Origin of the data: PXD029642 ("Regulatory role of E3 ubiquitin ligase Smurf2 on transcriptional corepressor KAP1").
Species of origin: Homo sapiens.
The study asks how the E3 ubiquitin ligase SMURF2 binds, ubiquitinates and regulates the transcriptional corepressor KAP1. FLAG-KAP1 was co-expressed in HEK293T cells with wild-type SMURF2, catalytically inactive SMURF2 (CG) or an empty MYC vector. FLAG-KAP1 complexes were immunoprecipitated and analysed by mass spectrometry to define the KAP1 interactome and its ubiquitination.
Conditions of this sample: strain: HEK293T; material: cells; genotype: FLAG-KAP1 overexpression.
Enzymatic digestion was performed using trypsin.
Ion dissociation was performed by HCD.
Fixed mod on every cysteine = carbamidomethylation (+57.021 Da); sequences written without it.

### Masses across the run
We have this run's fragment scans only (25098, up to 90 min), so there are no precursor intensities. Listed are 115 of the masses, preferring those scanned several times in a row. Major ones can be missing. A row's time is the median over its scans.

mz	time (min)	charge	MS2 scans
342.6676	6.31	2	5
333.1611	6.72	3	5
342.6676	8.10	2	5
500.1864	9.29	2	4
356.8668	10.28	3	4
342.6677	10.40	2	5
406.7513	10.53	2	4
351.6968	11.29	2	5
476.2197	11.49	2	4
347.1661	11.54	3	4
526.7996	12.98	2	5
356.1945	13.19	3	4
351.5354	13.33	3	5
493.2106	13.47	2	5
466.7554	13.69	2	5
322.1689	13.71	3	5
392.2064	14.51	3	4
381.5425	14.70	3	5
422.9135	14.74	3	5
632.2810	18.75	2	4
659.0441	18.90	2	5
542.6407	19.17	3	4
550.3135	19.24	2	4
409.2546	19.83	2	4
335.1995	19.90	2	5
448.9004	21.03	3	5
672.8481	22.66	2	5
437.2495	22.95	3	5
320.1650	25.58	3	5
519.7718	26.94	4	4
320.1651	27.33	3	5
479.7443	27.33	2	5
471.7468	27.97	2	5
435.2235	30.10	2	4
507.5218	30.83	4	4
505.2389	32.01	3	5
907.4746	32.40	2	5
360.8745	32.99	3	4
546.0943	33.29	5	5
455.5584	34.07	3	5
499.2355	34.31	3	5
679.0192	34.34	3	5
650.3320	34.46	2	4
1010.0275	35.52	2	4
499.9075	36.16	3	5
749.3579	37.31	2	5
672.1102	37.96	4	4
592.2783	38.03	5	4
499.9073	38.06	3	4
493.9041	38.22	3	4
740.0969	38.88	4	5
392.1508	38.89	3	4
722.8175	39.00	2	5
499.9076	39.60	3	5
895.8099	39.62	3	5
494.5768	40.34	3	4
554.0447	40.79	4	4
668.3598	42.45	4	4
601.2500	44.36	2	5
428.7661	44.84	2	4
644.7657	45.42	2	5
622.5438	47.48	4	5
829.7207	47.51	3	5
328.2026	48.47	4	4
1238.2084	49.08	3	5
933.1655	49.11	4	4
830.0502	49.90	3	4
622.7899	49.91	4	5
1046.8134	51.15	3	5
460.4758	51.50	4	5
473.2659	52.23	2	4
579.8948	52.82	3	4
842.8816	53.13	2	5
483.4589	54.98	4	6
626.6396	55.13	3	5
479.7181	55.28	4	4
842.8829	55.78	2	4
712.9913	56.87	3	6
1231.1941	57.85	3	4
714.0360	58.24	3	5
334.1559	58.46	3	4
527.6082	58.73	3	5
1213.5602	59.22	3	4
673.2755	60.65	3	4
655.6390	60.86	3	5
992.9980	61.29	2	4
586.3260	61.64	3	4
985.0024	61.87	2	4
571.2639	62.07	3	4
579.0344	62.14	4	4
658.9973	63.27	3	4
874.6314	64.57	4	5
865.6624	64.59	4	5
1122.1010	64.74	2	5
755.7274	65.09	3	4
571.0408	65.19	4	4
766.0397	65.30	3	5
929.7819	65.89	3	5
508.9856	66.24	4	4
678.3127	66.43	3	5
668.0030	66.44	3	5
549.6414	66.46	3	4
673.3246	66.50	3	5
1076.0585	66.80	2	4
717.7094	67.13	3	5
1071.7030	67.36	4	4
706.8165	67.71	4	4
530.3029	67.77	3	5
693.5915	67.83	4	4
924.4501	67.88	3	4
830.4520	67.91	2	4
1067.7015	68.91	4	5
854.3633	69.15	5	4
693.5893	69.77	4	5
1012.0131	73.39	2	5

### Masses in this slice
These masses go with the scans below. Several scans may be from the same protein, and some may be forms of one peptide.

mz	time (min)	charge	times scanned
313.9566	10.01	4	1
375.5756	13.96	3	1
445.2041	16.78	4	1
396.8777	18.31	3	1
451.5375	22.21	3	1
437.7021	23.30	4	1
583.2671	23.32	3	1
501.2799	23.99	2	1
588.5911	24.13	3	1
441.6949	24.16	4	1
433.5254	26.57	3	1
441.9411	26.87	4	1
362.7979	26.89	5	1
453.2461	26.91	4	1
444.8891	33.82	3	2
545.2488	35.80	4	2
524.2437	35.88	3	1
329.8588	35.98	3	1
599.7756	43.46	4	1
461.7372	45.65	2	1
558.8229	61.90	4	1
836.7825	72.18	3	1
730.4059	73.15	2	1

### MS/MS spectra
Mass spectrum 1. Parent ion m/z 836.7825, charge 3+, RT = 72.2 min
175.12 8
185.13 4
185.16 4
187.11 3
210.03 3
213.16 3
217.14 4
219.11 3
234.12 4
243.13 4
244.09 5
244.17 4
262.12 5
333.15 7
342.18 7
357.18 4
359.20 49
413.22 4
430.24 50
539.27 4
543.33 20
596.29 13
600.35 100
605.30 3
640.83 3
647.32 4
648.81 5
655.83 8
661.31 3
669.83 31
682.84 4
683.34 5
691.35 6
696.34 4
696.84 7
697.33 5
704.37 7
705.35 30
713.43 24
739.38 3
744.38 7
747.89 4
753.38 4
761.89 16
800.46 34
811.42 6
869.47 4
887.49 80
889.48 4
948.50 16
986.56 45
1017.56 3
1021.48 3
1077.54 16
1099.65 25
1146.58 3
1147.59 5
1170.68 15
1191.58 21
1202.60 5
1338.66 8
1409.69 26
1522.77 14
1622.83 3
What each peak is: 175.12 = y(1)+, 185.13 = int(AL), 185.16 = int(LV-CO), 187.11 = int(VS), 213.16 = int(LV), 219.11 = int(FA), 234.12 = int(NF-CO), 243.13 = int(LE), 244.09 = int(EN), 262.12 = int(NF), 333.15 = int(NFA), 342.18 = y(3)-NH3+, 357.18 = int(LEN), 359.20 = y(3)+, 413.22 = y(4)-NH3+, 430.24 = y(4)+, 539.27 = b(9)++, 543.33 = y(5)+, 596.29 = b(10)++, 600.35 = y(6)+, 605.30 = b(5)+, 661.31 = b(11)-NH3++, 669.83 = b(11)++, 696.34 = b(12)-H2O++, 696.84 = b(12)-NH3++, 704.37 = b(6)+, 705.35 = b(12)++, 713.43 = y(7)+, 753.38 = b(13)-NH3++, 761.89 = b(13)++, 800.46 = y(8)+, 811.42 = b(14)++, 887.49 = y(9)+, 948.50 = b(8)+, 986.56 = y(10)+, 1077.54 = b(9)+, 1099.65 = y(11)+, 1170.68 = y(12)+, 1191.58 = b(10)+, 1338.66 = b(11)+, 1409.69 = b(12)+, 1522.77 = b(13)+
Shortlist:
1. GLYRDVMLENFALVSSLGLAPSR [near certain]

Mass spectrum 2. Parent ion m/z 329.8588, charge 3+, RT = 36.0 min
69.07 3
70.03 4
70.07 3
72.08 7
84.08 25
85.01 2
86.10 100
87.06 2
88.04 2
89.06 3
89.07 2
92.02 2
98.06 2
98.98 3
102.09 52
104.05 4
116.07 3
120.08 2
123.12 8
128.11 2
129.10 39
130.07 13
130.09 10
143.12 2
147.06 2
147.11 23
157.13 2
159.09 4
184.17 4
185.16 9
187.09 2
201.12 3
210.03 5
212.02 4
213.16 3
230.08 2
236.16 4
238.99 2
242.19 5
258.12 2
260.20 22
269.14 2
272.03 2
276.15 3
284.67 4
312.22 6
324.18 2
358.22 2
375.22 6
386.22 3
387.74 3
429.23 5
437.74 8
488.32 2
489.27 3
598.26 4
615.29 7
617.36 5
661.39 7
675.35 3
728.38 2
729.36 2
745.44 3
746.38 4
What each peak is: 84.08 = Imm-K-NH3, 86.10 = Imm-L/I, 87.06 = Imm-N, 88.04 = Imm-D, 129.10 = y(1)-H2O+, 130.09 = y(1)-NH3+, 147.11 = y(1)+, 159.09 = Imm-W, 230.08 = int(ND), 242.19 = b(2)+, 258.12 = int(AW), 260.20 = y(2)+, 324.18 = prec-NH3+++, 375.22 = y(3)+, 386.22 = int(KAW), 429.23 = y(7)-NH3++, 437.74 = y(7)++, 489.27 = y(4)+, 675.35 = y(5)+, 729.36 = y(6)-NH3+, 746.38 = y(6)+
Shortlist:
1. LKAWNDIK [near certain]

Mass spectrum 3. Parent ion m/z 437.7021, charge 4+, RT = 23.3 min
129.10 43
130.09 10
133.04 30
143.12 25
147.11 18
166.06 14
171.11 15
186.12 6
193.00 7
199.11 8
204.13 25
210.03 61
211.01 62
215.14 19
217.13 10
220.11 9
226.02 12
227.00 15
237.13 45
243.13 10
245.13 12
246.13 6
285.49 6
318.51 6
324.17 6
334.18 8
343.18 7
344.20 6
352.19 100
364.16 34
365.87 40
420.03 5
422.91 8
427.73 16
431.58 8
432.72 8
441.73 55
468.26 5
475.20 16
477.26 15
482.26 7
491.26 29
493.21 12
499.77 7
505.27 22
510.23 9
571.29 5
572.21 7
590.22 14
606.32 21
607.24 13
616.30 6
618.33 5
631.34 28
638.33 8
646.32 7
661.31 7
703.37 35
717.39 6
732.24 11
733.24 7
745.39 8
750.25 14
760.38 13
What each peak is: 129.10 = y(1)-H2O+, 130.09 = y(1)-NH3+, 133.04 = Imm-C(cam), 147.11 = y(1)+, 186.12 = y(2)-H2O+, 204.13 = y(2)+, 237.13 = b(2)+, 324.17 = b(3)+, 344.20 = int(PFV), 364.16 = y(3)+, 432.72 = b(8)-H2O++, 441.73 = b(8)++, 475.20 = y(4)-H2O+, 482.26 = b(9)-H2O++, 491.26 = b(9)++, 493.21 = y(4)+, 510.23 = b(5)+, 590.22 = y(5)-NH3+, 638.33 = b(6)+, 750.25 = y(6)-NH3+
Shortlist:
1. VHSGEKPFVCNECGK [near certain]

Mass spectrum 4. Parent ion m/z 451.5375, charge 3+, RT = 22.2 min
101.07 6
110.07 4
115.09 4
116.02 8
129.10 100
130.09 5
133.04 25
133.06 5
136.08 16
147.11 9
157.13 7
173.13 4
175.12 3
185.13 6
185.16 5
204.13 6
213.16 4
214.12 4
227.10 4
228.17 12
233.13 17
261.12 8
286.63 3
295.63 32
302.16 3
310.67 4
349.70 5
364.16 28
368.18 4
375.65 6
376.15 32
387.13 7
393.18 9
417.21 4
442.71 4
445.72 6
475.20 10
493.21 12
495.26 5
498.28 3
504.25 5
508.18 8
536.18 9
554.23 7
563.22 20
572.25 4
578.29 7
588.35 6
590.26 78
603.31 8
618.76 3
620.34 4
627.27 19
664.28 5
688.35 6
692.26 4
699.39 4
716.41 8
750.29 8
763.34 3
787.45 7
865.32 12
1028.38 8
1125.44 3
What each peak is: 129.10 = y(1)-H2O+, 130.09 = y(1)-NH3+, 133.04 = Imm-C(cam), 136.08 = Imm-Y, 147.11 = y(1)+, 204.13 = y(2)+, 227.10 = int(PE), 228.17 = b(2)+, 233.13 = int(PY-CO), 261.12 = int(PY), 286.63 = y(5)-H2O++, 295.63 = y(5)++, 302.16 = b(5)++, 364.16 = y(3)+, 375.65 = y(6)++, 376.15 = int(PYD), 387.13 = int(CPE), 475.20 = y(4)-H2O+, 493.21 = y(4)+, 504.25 = int(KPYD), 536.18 = int(PYDC), 563.22 = y(9)++, 572.25 = y(5)-H2O+, 590.26 = y(5)+, 603.31 = b(5)+, 618.76 = y(10)-NH3++, 627.27 = y(10)++, 750.29 = y(6)+, 763.34 = b(6)+, 865.32 = y(7)+, 1028.38 = y(8)+, 1125.44 = y(9)+
Shortlist:
1. VKPYDCPECGK [near certain]

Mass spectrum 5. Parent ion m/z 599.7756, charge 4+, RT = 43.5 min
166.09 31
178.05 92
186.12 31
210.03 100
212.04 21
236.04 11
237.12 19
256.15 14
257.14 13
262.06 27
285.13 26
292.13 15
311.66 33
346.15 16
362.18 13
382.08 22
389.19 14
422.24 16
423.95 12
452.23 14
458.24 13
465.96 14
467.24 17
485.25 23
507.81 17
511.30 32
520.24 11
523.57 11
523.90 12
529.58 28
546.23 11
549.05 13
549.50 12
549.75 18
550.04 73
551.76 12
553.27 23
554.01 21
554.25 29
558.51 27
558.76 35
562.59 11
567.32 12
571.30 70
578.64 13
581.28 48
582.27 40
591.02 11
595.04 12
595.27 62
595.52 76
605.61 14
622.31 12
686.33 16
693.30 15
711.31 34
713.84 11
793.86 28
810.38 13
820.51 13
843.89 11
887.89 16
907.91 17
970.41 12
What each peak is: 166.09 = y(1)+, 237.12 = y(2)+, 257.14 = a(2)+, 285.13 = b(2)+, 311.66 = b(5)++, 346.15 = int(CGK), 362.18 = b(6)++, 422.24 = y(4)+, 467.24 = b(4)-H2O+, 485.25 = b(4)+, 529.58 = b(13)+++, 562.59 = b(14)+++, 582.27 = y(5)+, 595.27 = prec-H2O++++, 595.52 = prec-NH3++++, 605.61 = b(15)+++, 622.31 = b(5)+, 693.30 = y(6)-H2O+, 711.31 = y(6)+, 713.84 = b(12)++, 793.86 = b(13)++, 810.38 = y(7)+, 887.89 = y(15)++, 907.91 = b(15)++, 970.41 = y(8)+
Shortlist:
1. HFSIHTGEKPYECVECGKAF [near certain]

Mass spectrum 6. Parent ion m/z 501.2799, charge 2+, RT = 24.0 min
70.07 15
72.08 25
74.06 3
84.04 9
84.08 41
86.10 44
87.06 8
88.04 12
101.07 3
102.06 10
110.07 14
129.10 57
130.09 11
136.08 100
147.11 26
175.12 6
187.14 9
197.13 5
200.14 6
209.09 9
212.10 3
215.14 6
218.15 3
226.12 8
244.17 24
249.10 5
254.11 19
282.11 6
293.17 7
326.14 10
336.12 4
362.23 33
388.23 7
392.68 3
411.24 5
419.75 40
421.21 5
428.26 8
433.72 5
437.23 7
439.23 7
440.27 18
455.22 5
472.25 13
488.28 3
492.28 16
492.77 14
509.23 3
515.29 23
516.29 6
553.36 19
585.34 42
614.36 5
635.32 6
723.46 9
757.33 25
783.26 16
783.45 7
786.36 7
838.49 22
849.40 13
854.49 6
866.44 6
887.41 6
What each peak is: 84.08 = Imm-K-NH3, 86.10 = Imm-L/I, 110.07 = Imm-H, 129.10 = y(1)-H2O+, 130.09 = y(1)-NH3+, 136.08 = Imm-Y, 147.11 = y(1)+, 336.12 = b(3)+, 362.23 = y(6)++, 411.24 = y(7)-NH3++, 419.75 = y(7)++, 440.27 = y(3)+, 492.28 = prec-H2O++, 553.36 = y(4)+, 723.46 = y(6)+, 838.49 = y(7)+
Shortlist:
1. YN[Deamidated]GLIHRK [near certain]

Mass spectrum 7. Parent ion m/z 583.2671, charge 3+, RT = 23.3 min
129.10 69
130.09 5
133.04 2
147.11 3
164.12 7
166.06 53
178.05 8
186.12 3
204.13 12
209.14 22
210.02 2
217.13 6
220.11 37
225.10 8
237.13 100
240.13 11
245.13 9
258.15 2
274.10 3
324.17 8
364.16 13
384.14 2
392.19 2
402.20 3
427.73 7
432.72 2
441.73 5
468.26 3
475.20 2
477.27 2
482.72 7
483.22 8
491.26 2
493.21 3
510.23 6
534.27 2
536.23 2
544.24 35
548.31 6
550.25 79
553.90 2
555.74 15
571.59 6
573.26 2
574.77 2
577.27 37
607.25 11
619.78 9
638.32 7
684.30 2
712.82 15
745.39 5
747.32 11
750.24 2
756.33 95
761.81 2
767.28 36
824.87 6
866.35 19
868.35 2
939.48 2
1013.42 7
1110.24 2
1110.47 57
Same neutral mass as scan 3, at another charge and at about the same time. Shared peaks include that scan's b(5)+, b(6)+, b(8)++, b(9)++, y(1)+, y(2)+, y(3)+ and y(4)+.
What each peak is: 129.10 = y(1)-H2O+, 130.09 = y(1)-NH3+, 133.04 = Imm-C(cam), 147.11 = y(1)+, 186.12 = y(2)-H2O+, 204.13 = y(2)+, 209.14 = a(2)+, 217.13 = int(PF-CO), 225.10 = int(HS), 237.13 = b(2)+, 240.13 = int(EK-H2O), 245.13 = int(PF), 258.15 = int(EK), 274.10 = int(SGE), 324.17 = b(3)+, 364.16 = y(3)+, 384.14 = y(6)++, 402.20 = int(SGEK), 432.72 = b(8)-H2O++, 441.73 = b(8)++, 475.20 = y(4)-H2O+, 491.26 = b(9)++, 493.21 = y(4)+, 510.23 = b(5)+, 550.25 = y(14)+++, 555.74 = y(9)++, 577.27 = prec-H2O+++, 607.25 = y(5)+, 619.78 = y(10)++, 638.32 = b(6)+, 684.30 = y(11)++, 712.82 = y(12)++, 747.32 = y(13)-H2O++, 756.33 = y(13)++, 767.28 = y(6)+, 824.87 = y(14)++, 866.35 = y(7)+, 1013.42 = y(8)+, 1110.47 = y(9)+
Shortlist:
1. VHSGEKPFVCNECGK [near certain]

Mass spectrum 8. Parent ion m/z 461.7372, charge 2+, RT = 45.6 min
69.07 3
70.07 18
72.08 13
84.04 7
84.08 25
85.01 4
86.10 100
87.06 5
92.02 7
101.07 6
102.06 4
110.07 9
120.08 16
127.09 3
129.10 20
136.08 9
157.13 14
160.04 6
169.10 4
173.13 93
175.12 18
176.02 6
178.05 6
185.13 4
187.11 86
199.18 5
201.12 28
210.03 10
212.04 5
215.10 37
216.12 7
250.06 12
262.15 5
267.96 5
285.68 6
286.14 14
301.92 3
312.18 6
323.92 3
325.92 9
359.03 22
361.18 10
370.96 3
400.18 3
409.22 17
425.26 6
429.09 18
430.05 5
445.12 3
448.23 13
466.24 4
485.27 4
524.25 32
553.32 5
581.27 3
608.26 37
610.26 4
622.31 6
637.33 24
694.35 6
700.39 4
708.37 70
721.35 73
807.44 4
What each peak is: 72.08 = Imm-V, 86.10 = Imm-L/I, 120.08 = Imm-F, 157.13 = int(AI-CO), 175.12 = y(1)+, 185.13 = int(AI), 187.11 = a(2)+, 215.10 = b(2)+, 262.15 = y(2)+, 286.14 = b(3)+, 409.22 = y(3)+, 524.25 = y(4)+, 637.33 = y(5)+, 708.37 = y(6)+, 807.44 = y(7)+
Shortlist:
1. DVAIDFSR [near certain]

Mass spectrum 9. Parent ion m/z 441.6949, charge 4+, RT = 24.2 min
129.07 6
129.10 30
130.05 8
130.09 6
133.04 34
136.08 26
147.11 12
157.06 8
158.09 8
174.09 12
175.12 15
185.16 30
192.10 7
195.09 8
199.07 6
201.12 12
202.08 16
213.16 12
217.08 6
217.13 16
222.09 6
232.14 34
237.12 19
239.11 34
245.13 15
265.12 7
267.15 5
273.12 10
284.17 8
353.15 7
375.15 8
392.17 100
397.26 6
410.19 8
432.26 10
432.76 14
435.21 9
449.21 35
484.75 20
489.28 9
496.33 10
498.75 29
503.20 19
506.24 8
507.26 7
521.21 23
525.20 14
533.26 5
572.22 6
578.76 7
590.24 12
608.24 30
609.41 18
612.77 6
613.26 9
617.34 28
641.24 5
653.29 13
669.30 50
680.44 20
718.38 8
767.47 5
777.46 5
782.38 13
What each peak is: 133.04 = Imm-C(cam), 158.09 = y(1)-NH3+, 175.12 = y(1)+, 232.14 = y(2)+, 239.11 = b(2)+, 353.15 = b(3)+, 375.15 = y(3)-NH3+, 392.17 = y(3)+, 449.21 = b(8)++, 498.75 = b(9)++, 503.20 = y(4)-H2O+, 521.21 = y(4)+, 525.20 = b(5)+, 578.76 = b(10)++, 590.24 = y(5)-H2O+, 608.24 = y(5)+, 653.29 = b(6)+
Shortlist:
1. THNGDKPFVCSECGR [near certain]
Probably co-isolated: NSALVIHK/2 at m/z 441.26, with 147.11 = y(1)+, 202.08 = b(2)+, 273.12 = b(3)+, 284.17 = y(2)+, 397.26 = y(3)+, 496.33 = y(4)+, 609.41 = y(5)+, 680.44 = y(6)+, 767.47 = y(7)+

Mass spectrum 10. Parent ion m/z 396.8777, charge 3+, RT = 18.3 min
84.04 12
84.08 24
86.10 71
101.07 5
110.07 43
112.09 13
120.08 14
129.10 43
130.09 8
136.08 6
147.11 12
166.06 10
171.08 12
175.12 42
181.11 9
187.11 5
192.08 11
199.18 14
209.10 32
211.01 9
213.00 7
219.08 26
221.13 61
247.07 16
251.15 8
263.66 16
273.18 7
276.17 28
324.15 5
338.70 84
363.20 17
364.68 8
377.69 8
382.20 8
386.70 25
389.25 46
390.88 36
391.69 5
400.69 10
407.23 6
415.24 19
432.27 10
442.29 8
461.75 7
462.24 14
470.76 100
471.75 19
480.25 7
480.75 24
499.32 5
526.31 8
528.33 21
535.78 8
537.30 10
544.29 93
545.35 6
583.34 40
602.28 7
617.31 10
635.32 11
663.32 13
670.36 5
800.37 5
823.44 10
What each peak is: 86.10 = Imm-L/I, 110.07 = Imm-H, 112.09 = Imm-R-NH3, 120.08 = Imm-F, 175.12 = y(1)+, 221.13 = a(2)+, 251.15 = int(HL), 263.66 = y(4)++, 276.17 = y(2)+, 363.20 = y(9)+++, 389.25 = y(3)+, 390.88 = prec-H2O+++, 391.69 = b(7)-H2O++, 400.69 = b(7)++, 461.75 = y(8)-H2O++, 462.24 = y(8)-NH3++, 470.76 = y(8)++, 526.31 = y(4)+, 535.78 = y(9)-NH3++, 544.29 = y(9)++, 663.32 = b(6)+, 670.36 = y(6)+, 800.37 = b(7)+
Shortlist:
1. TFNRGSHLTR [near certain]

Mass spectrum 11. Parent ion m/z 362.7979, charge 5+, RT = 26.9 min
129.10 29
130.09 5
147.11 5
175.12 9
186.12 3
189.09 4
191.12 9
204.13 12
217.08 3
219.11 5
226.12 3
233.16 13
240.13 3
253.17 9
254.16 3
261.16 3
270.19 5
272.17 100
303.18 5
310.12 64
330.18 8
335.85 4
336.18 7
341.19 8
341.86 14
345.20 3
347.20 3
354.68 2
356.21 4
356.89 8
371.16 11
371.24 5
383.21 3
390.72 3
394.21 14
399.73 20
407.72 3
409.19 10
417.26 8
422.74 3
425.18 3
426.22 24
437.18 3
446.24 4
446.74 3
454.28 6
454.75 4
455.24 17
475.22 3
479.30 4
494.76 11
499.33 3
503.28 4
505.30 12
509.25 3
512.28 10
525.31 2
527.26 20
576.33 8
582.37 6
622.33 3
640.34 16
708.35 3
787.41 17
What each peak is: 129.10 = y(1)-H2O+, 130.09 = y(1)-NH3+, 147.11 = y(1)+, 186.12 = y(2)-H2O+, 204.13 = y(2)+, 233.16 = a(2)+, 261.16 = b(2)+, 341.19 = y(3)+, 341.86 = y(9)+++, 347.20 = y(6)-H2O++, 356.21 = y(6)++, 371.16 = int(PGTD), 390.72 = y(7)-H2O++, 394.21 = b(7)++, 399.73 = y(7)++, 417.26 = b(3)+, 454.28 = y(4)+, 454.75 = y(8)-H2O++, 455.24 = y(8)-NH3++, 503.28 = y(9)-H2O++, 512.28 = y(9)++, 582.37 = y(5)+, 787.41 = b(7)+
Shortlist:
1. FLRPGTDPQSEKLHGK [near certain]

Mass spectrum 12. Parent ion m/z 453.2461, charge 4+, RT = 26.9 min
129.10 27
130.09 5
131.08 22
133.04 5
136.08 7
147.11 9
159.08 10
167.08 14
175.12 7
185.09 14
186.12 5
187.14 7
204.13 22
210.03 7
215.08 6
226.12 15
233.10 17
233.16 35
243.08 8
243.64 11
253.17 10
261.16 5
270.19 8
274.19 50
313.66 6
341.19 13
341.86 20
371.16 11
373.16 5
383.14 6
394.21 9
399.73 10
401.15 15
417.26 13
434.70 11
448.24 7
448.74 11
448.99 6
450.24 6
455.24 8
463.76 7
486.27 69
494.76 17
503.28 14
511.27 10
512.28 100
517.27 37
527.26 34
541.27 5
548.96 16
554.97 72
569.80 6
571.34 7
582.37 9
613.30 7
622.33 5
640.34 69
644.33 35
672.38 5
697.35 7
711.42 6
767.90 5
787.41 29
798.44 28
The same neutral mass as scan 11, at another charge and at about the same time. Recurring here: scan 11's b(7)++, y(1)+, y(2)+, y(3)+, y(5)+, y(7)++, y(9)++ and y(9)+++.
What each peak is: 129.10 = y(1)-H2O+, 130.09 = y(1)-NH3+, 131.08 = int(GT-CO), 147.11 = y(1)+, 159.08 = int(GT), 186.12 = y(2)-H2O+, 204.13 = y(2)+, 226.12 = int(PQ), 233.16 = a(2)+, 261.16 = b(2)+, 270.19 = int(LR), 341.19 = y(3)+, 341.86 = y(9)+++, 371.16 = int(PGTD), 394.21 = b(7)++, 399.73 = y(7)++, 417.26 = b(3)+, 448.74 = prec-H2O++++, 448.99 = prec-H2O++++ M+1, 455.24 = y(8)-NH3++, 463.76 = y(8)++, 503.28 = y(9)-H2O++, 512.28 = y(9)++, 517.27 = y(14)+++, 541.27 = b(10)-H2O++, 554.97 = y(15)+++, 569.80 = y(10)++, 571.34 = b(5)+, 582.37 = y(5)+, 672.38 = b(6)+, 697.35 = y(13)++, 711.42 = y(6)+, 787.41 = b(7)+, 798.44 = y(7)+
Shortlist:
1. FLRPGTDPQSEKLHGK [near certain]

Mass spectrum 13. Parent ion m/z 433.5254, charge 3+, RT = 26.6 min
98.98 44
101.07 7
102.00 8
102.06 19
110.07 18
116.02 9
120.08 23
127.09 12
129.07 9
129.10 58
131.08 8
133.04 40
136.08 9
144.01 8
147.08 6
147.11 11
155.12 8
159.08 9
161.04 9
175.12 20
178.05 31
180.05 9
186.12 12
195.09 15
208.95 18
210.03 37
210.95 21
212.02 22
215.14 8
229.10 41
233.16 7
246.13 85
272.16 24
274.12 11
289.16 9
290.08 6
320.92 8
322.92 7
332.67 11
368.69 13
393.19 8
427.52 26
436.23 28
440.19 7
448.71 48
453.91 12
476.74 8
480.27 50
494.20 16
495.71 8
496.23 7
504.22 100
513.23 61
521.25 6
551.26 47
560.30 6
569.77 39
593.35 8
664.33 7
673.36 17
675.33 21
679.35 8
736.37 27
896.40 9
What each peak is: 102.06 = Imm-E, 120.08 = Imm-F, 133.04 = a(1)+, 175.12 = y(1)+, 186.12 = int(GK), 246.13 = a(2)+, 274.12 = b(2)+, 289.16 = y(2)+, 290.08 = int(EC), 368.69 = y(6)++, 427.52 = prec-H2O+++, 436.23 = y(3)+, 440.19 = y(7)-NH3++, 448.71 = y(7)++, 504.22 = y(8)-H2O++, 513.23 = y(8)++, 551.26 = y(4)+, 569.77 = y(9)++, 679.35 = y(5)+, 736.37 = y(6)+, 896.40 = y(7)+
Shortlist:
1. CLECGKDFNR [near certain]

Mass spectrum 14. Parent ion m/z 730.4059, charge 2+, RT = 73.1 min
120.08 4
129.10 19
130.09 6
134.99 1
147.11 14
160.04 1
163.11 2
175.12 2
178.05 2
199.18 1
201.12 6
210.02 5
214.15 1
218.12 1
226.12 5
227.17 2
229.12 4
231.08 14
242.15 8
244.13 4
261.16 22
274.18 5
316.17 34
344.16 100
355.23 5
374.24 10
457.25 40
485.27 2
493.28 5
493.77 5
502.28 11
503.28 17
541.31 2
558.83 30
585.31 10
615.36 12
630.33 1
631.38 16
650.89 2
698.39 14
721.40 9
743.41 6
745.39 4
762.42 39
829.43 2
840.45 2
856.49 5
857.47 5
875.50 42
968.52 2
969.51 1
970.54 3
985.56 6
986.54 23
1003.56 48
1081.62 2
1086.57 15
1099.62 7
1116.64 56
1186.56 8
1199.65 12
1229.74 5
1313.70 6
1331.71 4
What each peak is: 129.10 = y(1)-H2O+, 130.09 = y(1)-NH3+, 147.11 = y(1)+, 244.13 = y(2)-NH3+, 261.16 = y(2)+, 374.24 = y(3)+, 485.27 = y(4)-H2O+, 503.28 = y(4)+, 631.38 = y(5)+, 721.40 = prec-H2O++, 829.43 = b(8)+, 1086.57 = b(10)+, 1199.65 = b(11)+, 1313.70 = b(12)+, 1331.71 = y(12)+
Shortlist:
1. KSSNAEVIKELNK [likely]

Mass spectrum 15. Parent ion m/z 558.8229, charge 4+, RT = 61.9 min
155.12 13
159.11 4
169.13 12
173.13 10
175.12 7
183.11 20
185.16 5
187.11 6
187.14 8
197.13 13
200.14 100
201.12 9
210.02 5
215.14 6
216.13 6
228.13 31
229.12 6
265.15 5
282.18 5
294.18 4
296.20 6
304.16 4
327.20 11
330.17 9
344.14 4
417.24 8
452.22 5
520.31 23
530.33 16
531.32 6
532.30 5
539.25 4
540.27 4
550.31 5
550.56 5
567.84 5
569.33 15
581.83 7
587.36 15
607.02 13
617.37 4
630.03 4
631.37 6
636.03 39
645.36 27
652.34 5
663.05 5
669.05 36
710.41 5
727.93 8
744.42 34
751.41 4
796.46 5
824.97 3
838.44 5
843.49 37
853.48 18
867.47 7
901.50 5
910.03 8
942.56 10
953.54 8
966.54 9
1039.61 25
What each peak is: 159.11 = int(VS-CO), 169.13 = int(PV-CO), 173.13 = int(SL-CO), 175.12 = y(1)+, 183.11 = int(SL-H2O), 187.11 = int(VS), 197.13 = int(PV), 200.14 = a(2)+, 201.12 = int(SL), 216.13 = int(SK), 228.13 = b(2)+, 229.12 = int(DL), 296.20 = int(PVV), 304.16 = y(2)+, 327.20 = b(3)+, 417.24 = y(3)+, 520.31 = y(9)++, 530.33 = y(4)+, 550.31 = y(15)+++, 569.33 = y(16)+++, 607.02 = y(17)+++, 636.03 = y(18)+++, 645.36 = y(5)+, 669.05 = y(19)+++, 727.93 = y(13)++, 744.42 = y(6)+, 796.46 = y(14)++, 824.97 = y(15)++, 843.49 = y(7)+, 853.48 = y(16)++, 910.03 = y(17)++, 942.56 = y(8)+, 953.54 = y(18)++, 1039.61 = y(9)+
Shortlist:
1. NLVSLGGHSISKPVVVDLLER [near certain]

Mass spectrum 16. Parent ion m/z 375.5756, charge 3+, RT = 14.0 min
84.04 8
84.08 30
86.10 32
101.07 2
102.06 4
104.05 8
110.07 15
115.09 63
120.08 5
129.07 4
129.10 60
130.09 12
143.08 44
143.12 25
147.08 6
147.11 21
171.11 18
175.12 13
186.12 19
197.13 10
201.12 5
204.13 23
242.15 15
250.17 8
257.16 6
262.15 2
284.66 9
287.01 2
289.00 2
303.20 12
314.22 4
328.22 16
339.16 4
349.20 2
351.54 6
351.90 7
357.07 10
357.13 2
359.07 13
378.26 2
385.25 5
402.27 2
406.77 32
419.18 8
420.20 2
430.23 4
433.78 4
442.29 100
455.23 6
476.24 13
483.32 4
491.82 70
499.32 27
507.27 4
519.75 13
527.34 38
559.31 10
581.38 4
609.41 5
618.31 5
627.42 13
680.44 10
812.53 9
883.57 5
What each peak is: 84.08 = Imm-K-NH3, 101.07 = int(AG-CO), 115.09 = a(2)+, 129.07 = int(AG), 129.10 = y(1)-H2O+, 130.09 = y(1)-NH3+, 143.08 = b(2)+, 143.12 = int(AV-CO), 147.11 = y(1)+, 171.11 = int(AV), 186.12 = y(2)-H2O+, 197.13 = int(PV), 204.13 = y(2)+, 242.15 = b(3)+, 250.17 = y(5)++, 257.16 = int(AGK), 303.20 = y(3)+, 314.22 = y(6)++, 328.22 = y(10)+++, 378.26 = y(7)++, 385.25 = int(AGKK), 402.27 = y(4)+, 406.77 = y(8)++, 433.78 = y(9)-NH3++, 442.29 = y(9)++, 491.82 = y(10)++, 499.32 = y(5)+, 527.34 = y(11)++, 627.42 = y(6)+, 812.53 = y(8)+, 883.57 = y(9)+
Shortlist:
1. AAVAGKKPVVGK [near certain]

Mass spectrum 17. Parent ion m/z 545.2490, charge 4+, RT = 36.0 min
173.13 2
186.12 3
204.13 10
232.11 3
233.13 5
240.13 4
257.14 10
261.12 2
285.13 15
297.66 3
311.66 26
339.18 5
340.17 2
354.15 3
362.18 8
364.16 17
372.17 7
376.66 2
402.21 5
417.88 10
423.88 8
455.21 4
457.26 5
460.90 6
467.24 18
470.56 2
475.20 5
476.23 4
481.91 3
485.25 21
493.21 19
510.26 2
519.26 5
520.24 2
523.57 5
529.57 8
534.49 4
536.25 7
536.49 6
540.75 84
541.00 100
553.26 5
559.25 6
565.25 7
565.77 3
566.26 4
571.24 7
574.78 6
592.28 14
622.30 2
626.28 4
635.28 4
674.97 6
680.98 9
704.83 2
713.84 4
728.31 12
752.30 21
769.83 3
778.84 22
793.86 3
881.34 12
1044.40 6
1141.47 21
Relative to scan 5, the neutral mass is about 218.11 Da lighter. The peaks in common include scan 5's b(2)+, b(4)+, b(5)+, b(5)++, b(6)++, b(12)++, b(13)++ and b(13)+++. Moved by the same mass: that scan's y(4)+ to 204.13 (y(2)+ here), y(5)+ to 364.16 (y(3)+ here), y(6)+ to 493.21 (y(4)+ here), y(7)+ to 592.28 (y(5)+ here), y(8)+ to 752.30 (y(6)+ here).
What each peak is: 186.12 = y(2)-H2O+, 204.13 = y(2)+, 233.13 = int(PY-CO), 257.14 = a(2)+, 261.12 = int(PY), 285.13 = b(2)+, 311.66 = b(5)++, 354.15 = b(3)-H2O+, 362.18 = b(6)++, 364.16 = y(3)+, 372.17 = b(3)+, 376.66 = y(6)++, 455.21 = b(8)++, 457.26 = a(4)+, 467.24 = b(4)-H2O+, 475.20 = y(4)-H2O+, 476.23 = b(12)+++, 485.25 = b(4)+, 493.21 = y(4)+, 510.26 = b(9)-H2O++, 519.26 = b(9)++, 529.57 = b(13)+++, 540.75 = prec-H2O++++, 541.00 = prec-NH3++++, 565.25 = y(14)+++, 571.24 = y(9)++, 592.28 = y(5)+, 622.30 = b(5)+, 626.28 = y(10)-H2O++, 635.28 = y(10)++, 680.98 = y(17)+++, 704.83 = b(12)-H2O++, 713.84 = b(12)++, 728.31 = y(12)++, 752.30 = y(6)+, 769.83 = y(13)-H2O++, 778.84 = y(13)++, 793.86 = b(13)++, 881.34 = y(7)+, 1044.40 = y(8)+, 1141.47 = y(9)+
Shortlist:
1. HFSIHTGEKPYECVECGK [near certain]

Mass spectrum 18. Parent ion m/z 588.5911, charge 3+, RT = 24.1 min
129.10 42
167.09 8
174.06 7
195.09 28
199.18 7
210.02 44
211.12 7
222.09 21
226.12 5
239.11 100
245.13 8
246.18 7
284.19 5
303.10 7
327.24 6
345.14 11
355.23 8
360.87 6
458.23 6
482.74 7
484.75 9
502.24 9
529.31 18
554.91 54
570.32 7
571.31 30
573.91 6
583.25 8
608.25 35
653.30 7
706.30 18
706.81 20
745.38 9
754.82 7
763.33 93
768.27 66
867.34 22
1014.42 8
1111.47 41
The same neutral mass as scan 9, in a different charge state and at about the same time. The peaks in common include scan 9's b(2)+, b(6)+ and y(5)+.
What each peak is: 211.12 = a(2)+, 239.11 = b(2)+, 245.13 = int(PF), 554.91 = y(14)+++, 608.25 = y(5)+, 653.30 = b(6)+, 706.30 = y(12)++, 754.82 = y(13)-NH3++, 763.33 = y(13)++, 768.27 = y(6)+, 867.34 = y(7)+, 1014.42 = y(8)+, 1111.47 = y(9)+
Shortlist:
1. THNGDKPFVCSECGR [near certain]

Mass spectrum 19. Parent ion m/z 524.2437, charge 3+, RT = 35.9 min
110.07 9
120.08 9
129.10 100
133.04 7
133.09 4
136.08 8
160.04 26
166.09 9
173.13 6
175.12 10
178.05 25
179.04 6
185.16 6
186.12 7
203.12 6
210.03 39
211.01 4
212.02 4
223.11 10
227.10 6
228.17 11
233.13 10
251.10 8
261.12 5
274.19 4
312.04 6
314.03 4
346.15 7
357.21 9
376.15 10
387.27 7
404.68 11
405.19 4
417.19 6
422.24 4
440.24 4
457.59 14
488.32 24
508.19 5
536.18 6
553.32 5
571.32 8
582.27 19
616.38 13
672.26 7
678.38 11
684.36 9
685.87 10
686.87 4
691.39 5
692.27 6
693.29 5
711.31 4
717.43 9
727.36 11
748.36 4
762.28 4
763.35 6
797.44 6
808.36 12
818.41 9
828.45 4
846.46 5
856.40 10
Relative to scan 4, this peptide measures about 218.12 Da heavier. Recurring here: that scan's b(2)+ and b(6)+. Moved by the same mass, divided by the ion's charge: scan 4's y(3)+ to 582.27 (y(5)+ here), y(5)+ to 808.36 (y(7)+ here), y(5)++ to 404.68 (y(7)++ here), y(9)++ to 672.26 (y(11)++ here).
What each peak is: 120.08 = Imm-F, 133.04 = Imm-C(cam), 136.08 = Imm-Y, 166.09 = y(1)+, 228.17 = b(2)+, 404.68 = y(7)++, 422.24 = y(4)+, 582.27 = y(5)+, 672.26 = y(11)++, 711.31 = y(6)+, 763.35 = b(6)+, 808.36 = y(7)+
Shortlist:
1. VKPYDCPECGKAF [very likely]

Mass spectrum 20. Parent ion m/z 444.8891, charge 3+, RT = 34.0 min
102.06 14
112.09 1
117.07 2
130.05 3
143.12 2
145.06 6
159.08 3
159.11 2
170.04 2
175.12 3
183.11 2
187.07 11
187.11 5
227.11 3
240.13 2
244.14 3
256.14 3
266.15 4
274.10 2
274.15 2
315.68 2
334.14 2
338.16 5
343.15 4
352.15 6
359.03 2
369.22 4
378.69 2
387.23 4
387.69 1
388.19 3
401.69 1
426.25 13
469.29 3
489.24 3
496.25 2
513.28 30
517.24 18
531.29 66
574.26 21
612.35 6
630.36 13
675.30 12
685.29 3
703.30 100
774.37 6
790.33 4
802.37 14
What each peak is: 102.06 = a(1)+, 112.09 = Imm-R-NH3, 117.07 = int(GS-CO), 145.06 = int(GS), 159.08 = a(2)+, 170.04 = b(2)-NH3+, 175.12 = y(1)+, 187.07 = b(2)+, 244.14 = y(2)-H2O+, 274.10 = b(3)+, 315.68 = y(6)++, 343.15 = b(7)-H2O++, 352.15 = b(7)++, 612.35 = y(6)-H2O+, 630.36 = y(6)+, 675.30 = a(7)+, 685.29 = b(7)-H2O+, 703.30 = b(7)+
Shortlist:
1. Q[Deamidated]GSGRESPSLASR [toss-up]

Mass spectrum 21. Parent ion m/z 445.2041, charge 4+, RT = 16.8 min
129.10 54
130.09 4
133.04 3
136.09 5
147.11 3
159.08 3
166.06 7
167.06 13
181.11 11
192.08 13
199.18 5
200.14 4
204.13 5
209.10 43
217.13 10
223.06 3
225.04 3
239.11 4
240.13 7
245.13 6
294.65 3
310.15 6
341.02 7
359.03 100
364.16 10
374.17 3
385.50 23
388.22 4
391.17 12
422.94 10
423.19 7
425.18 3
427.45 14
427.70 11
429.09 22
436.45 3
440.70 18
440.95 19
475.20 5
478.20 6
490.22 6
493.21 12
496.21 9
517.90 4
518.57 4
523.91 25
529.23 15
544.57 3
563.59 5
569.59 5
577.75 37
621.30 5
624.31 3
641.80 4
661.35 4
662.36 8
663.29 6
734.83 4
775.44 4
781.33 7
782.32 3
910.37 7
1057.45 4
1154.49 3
What each peak is: 129.10 = y(1)-H2O+, 130.09 = y(1)-NH3+, 133.04 = Imm-C(cam), 147.11 = y(1)+, 159.08 = int(TG), 181.11 = a(2)+, 204.13 = y(2)+, 209.10 = b(2)+, 217.13 = int(PF-CO), 239.11 = int(HT), 245.13 = int(PF), 310.15 = b(3)+, 364.16 = y(3)+, 374.17 = int(PFE), 385.50 = y(9)+++, 391.17 = y(6)++, 425.18 = int(HTGE), 427.45 = y(14)++++, 427.70 = y(14)++++ M+1, 440.70 = prec-H2O++++, 440.95 = prec-NH3++++, 475.20 = y(4)-H2O+, 478.20 = b(5)-H2O+, 490.22 = y(12)+++, 493.21 = y(4)+, 496.21 = b(5)+, 523.91 = y(13)+++, 529.23 = y(8)++, 544.57 = b(14)+++, 569.59 = y(14)+++, 577.75 = y(9)++, 621.30 = y(5)+, 624.31 = b(6)+, 641.80 = y(10)++, 734.83 = y(12)++, 781.33 = y(6)+, 910.37 = y(7)+, 1057.45 = y(8)+, 1154.49 = y(9)+
Shortlist:
1. AHTGEKPFECKECGK [near certain]

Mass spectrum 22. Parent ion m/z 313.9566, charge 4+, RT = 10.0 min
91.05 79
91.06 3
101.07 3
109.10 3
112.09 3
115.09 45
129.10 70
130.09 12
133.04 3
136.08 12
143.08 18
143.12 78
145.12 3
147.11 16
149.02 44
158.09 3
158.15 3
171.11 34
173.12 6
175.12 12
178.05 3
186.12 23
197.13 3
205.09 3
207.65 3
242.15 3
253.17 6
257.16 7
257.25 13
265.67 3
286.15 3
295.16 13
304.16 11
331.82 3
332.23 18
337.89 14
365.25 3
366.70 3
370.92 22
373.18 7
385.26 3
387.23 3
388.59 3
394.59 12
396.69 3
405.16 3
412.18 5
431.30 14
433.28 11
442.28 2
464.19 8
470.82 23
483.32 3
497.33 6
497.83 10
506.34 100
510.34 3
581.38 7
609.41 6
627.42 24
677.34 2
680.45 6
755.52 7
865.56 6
Relative to scan 16, this peptide measures about 128.09 Da heavier. Recurring here: that scan's b(2)+, b(3)+ and y(1)+. Shifted by that mass, divided by the ion's charge: scan 16's y(2)+ to 332.23 (y(3)+ here), y(3)+ to 431.30 (y(4)+ here), y(5)+ to 627.42 (y(6)+ here), y(6)+ to 755.52 (y(7)+ here), y(8)++ to 470.82 (y(9)++ here).
What each peak is: 115.09 = a(2)+, 129.10 = y(1)-H2O+, 130.09 = y(1)-NH3+, 143.08 = b(2)+, 147.11 = y(1)+, 242.15 = b(3)+, 257.16 = int(AGK), 332.23 = y(3)+, 337.89 = y(10)+++, 370.92 = y(11)+++, 385.26 = int(AGKK), 394.59 = y(12)+++, 431.30 = y(4)+, 470.82 = y(9)++, 506.34 = y(10)++, 627.42 = y(6)+, 755.52 = y(7)+
Shortlist:
1. AAVAGKKPVVGKK [near certain]

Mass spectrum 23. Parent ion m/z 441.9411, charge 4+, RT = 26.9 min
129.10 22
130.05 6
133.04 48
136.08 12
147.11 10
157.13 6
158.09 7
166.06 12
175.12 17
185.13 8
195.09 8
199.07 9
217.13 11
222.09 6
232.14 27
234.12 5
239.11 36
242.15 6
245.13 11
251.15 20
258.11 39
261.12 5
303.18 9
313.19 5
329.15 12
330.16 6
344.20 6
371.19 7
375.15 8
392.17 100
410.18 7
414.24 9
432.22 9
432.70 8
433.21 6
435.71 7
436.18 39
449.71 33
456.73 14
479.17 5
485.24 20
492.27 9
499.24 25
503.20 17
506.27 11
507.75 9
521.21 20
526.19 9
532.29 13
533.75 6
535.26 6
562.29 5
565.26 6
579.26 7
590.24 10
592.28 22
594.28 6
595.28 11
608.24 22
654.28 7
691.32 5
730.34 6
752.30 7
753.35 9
Relative to scan 18, this peptide measures about 0.98 Da heavier. The peaks in common include scan 18's b(2)+ and y(5)+. Shifted by that mass: scan 18's b(6)+ to 654.28.
What each peak is: 133.04 = Imm-C(cam), 158.09 = y(1)-NH3+, 175.12 = y(1)+, 232.14 = y(2)+, 239.11 = b(2)+, 344.20 = int(PFV), 375.15 = y(3)-NH3+, 392.17 = y(3)+, 449.71 = b(8)++, 499.24 = b(9)++, 503.20 = y(4)-H2O+, 521.21 = y(4)+, 526.19 = b(5)+, 579.26 = b(10)++, 590.24 = y(5)-H2O+, 608.24 = y(5)+, 654.28 = b(6)+
Shortlist:
1. THN[Deamidated]GDKPFVCSECGR [very likely]

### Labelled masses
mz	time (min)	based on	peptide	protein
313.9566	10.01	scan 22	AAVAGKKPVVGKK	RPL4
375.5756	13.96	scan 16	AAVAGKKPVVGK	RPL4
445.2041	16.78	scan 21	AHTGEKPFECKECGK	ZNF460 (or a close relative)
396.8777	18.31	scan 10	TFNRGSHLTR	ZNF460
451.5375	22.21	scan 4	VKPYDCPECGK	ZNF460
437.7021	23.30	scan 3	VHSGEKPFVCNECGK	ZNF460
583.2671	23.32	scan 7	VHSGEKPFVCNECGK	ZNF460
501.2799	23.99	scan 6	YN[Deamidated]GLIHRK	RPL28
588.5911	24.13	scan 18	THNGDKPFVCSECGR	ZNF460
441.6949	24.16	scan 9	THNGDKPFVCSECGR	ZNF460
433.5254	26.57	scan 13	CLECGKDFNR	ZNF460
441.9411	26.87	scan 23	THN[Deamidated]GDKPFVCSECGR	ZNF460
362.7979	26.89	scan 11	FLRPGTDPQSEKLHGK	ZNF460
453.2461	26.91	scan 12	FLRPGTDPQSEKLHGK	ZNF460
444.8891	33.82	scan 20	Q[Deamidated]GSGRESPSLASR (only a guess)	ATXN2L, if the peptide is right
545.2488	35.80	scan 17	HFSIHTGEKPYECVECGK	ZNF460 (or a close relative)
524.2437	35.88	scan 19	VKPYDCPECGKAF	ZNF460
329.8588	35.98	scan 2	LKAWNDIK	RPL4
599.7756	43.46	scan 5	HFSIHTGEKPYECVECGKAF	ZNF460 (or a close relative)
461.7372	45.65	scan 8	DVAIDFSR	ZNF573 (or a close relative)
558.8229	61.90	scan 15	NLVSLGGHSISKPVVVDLLER	ZNF573
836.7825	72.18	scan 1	GLYRDVMLENFALVSSLGLAPSR	ZNF584
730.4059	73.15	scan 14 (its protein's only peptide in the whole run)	KSSNAEVIKELNK (uncertain)	SHOC2, if the peptide is right (rests on one peptide)

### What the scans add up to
- Scans 2, 16 and 22: 3 peptides of Large ribosomal subunit protein uL4 (RPL4, P36578). These scans cover residues 174-181 and 369-381 of its 427 residues.
- Scans 3, 4, 5, 7, 9, 10, 11, 12, 13, 17, 18, 19, 21 and 23: 10 peptides of Zinc finger protein 460 (ZNF460, Q14592). These scans cover residues 106-121, 193-205, 226-235, 245-269, 273-287, 385-399 and 466-485 of its 562 residues. 3 of the peptides could also come from a close relative.
- Scans 8 and 15: 2 peptides of Zinc finger protein 573 (ZNF573, Q86YE8). These scans cover residues 32-39 and 63-83 of its 665 residues. 1 of the peptides could also come from a close relative.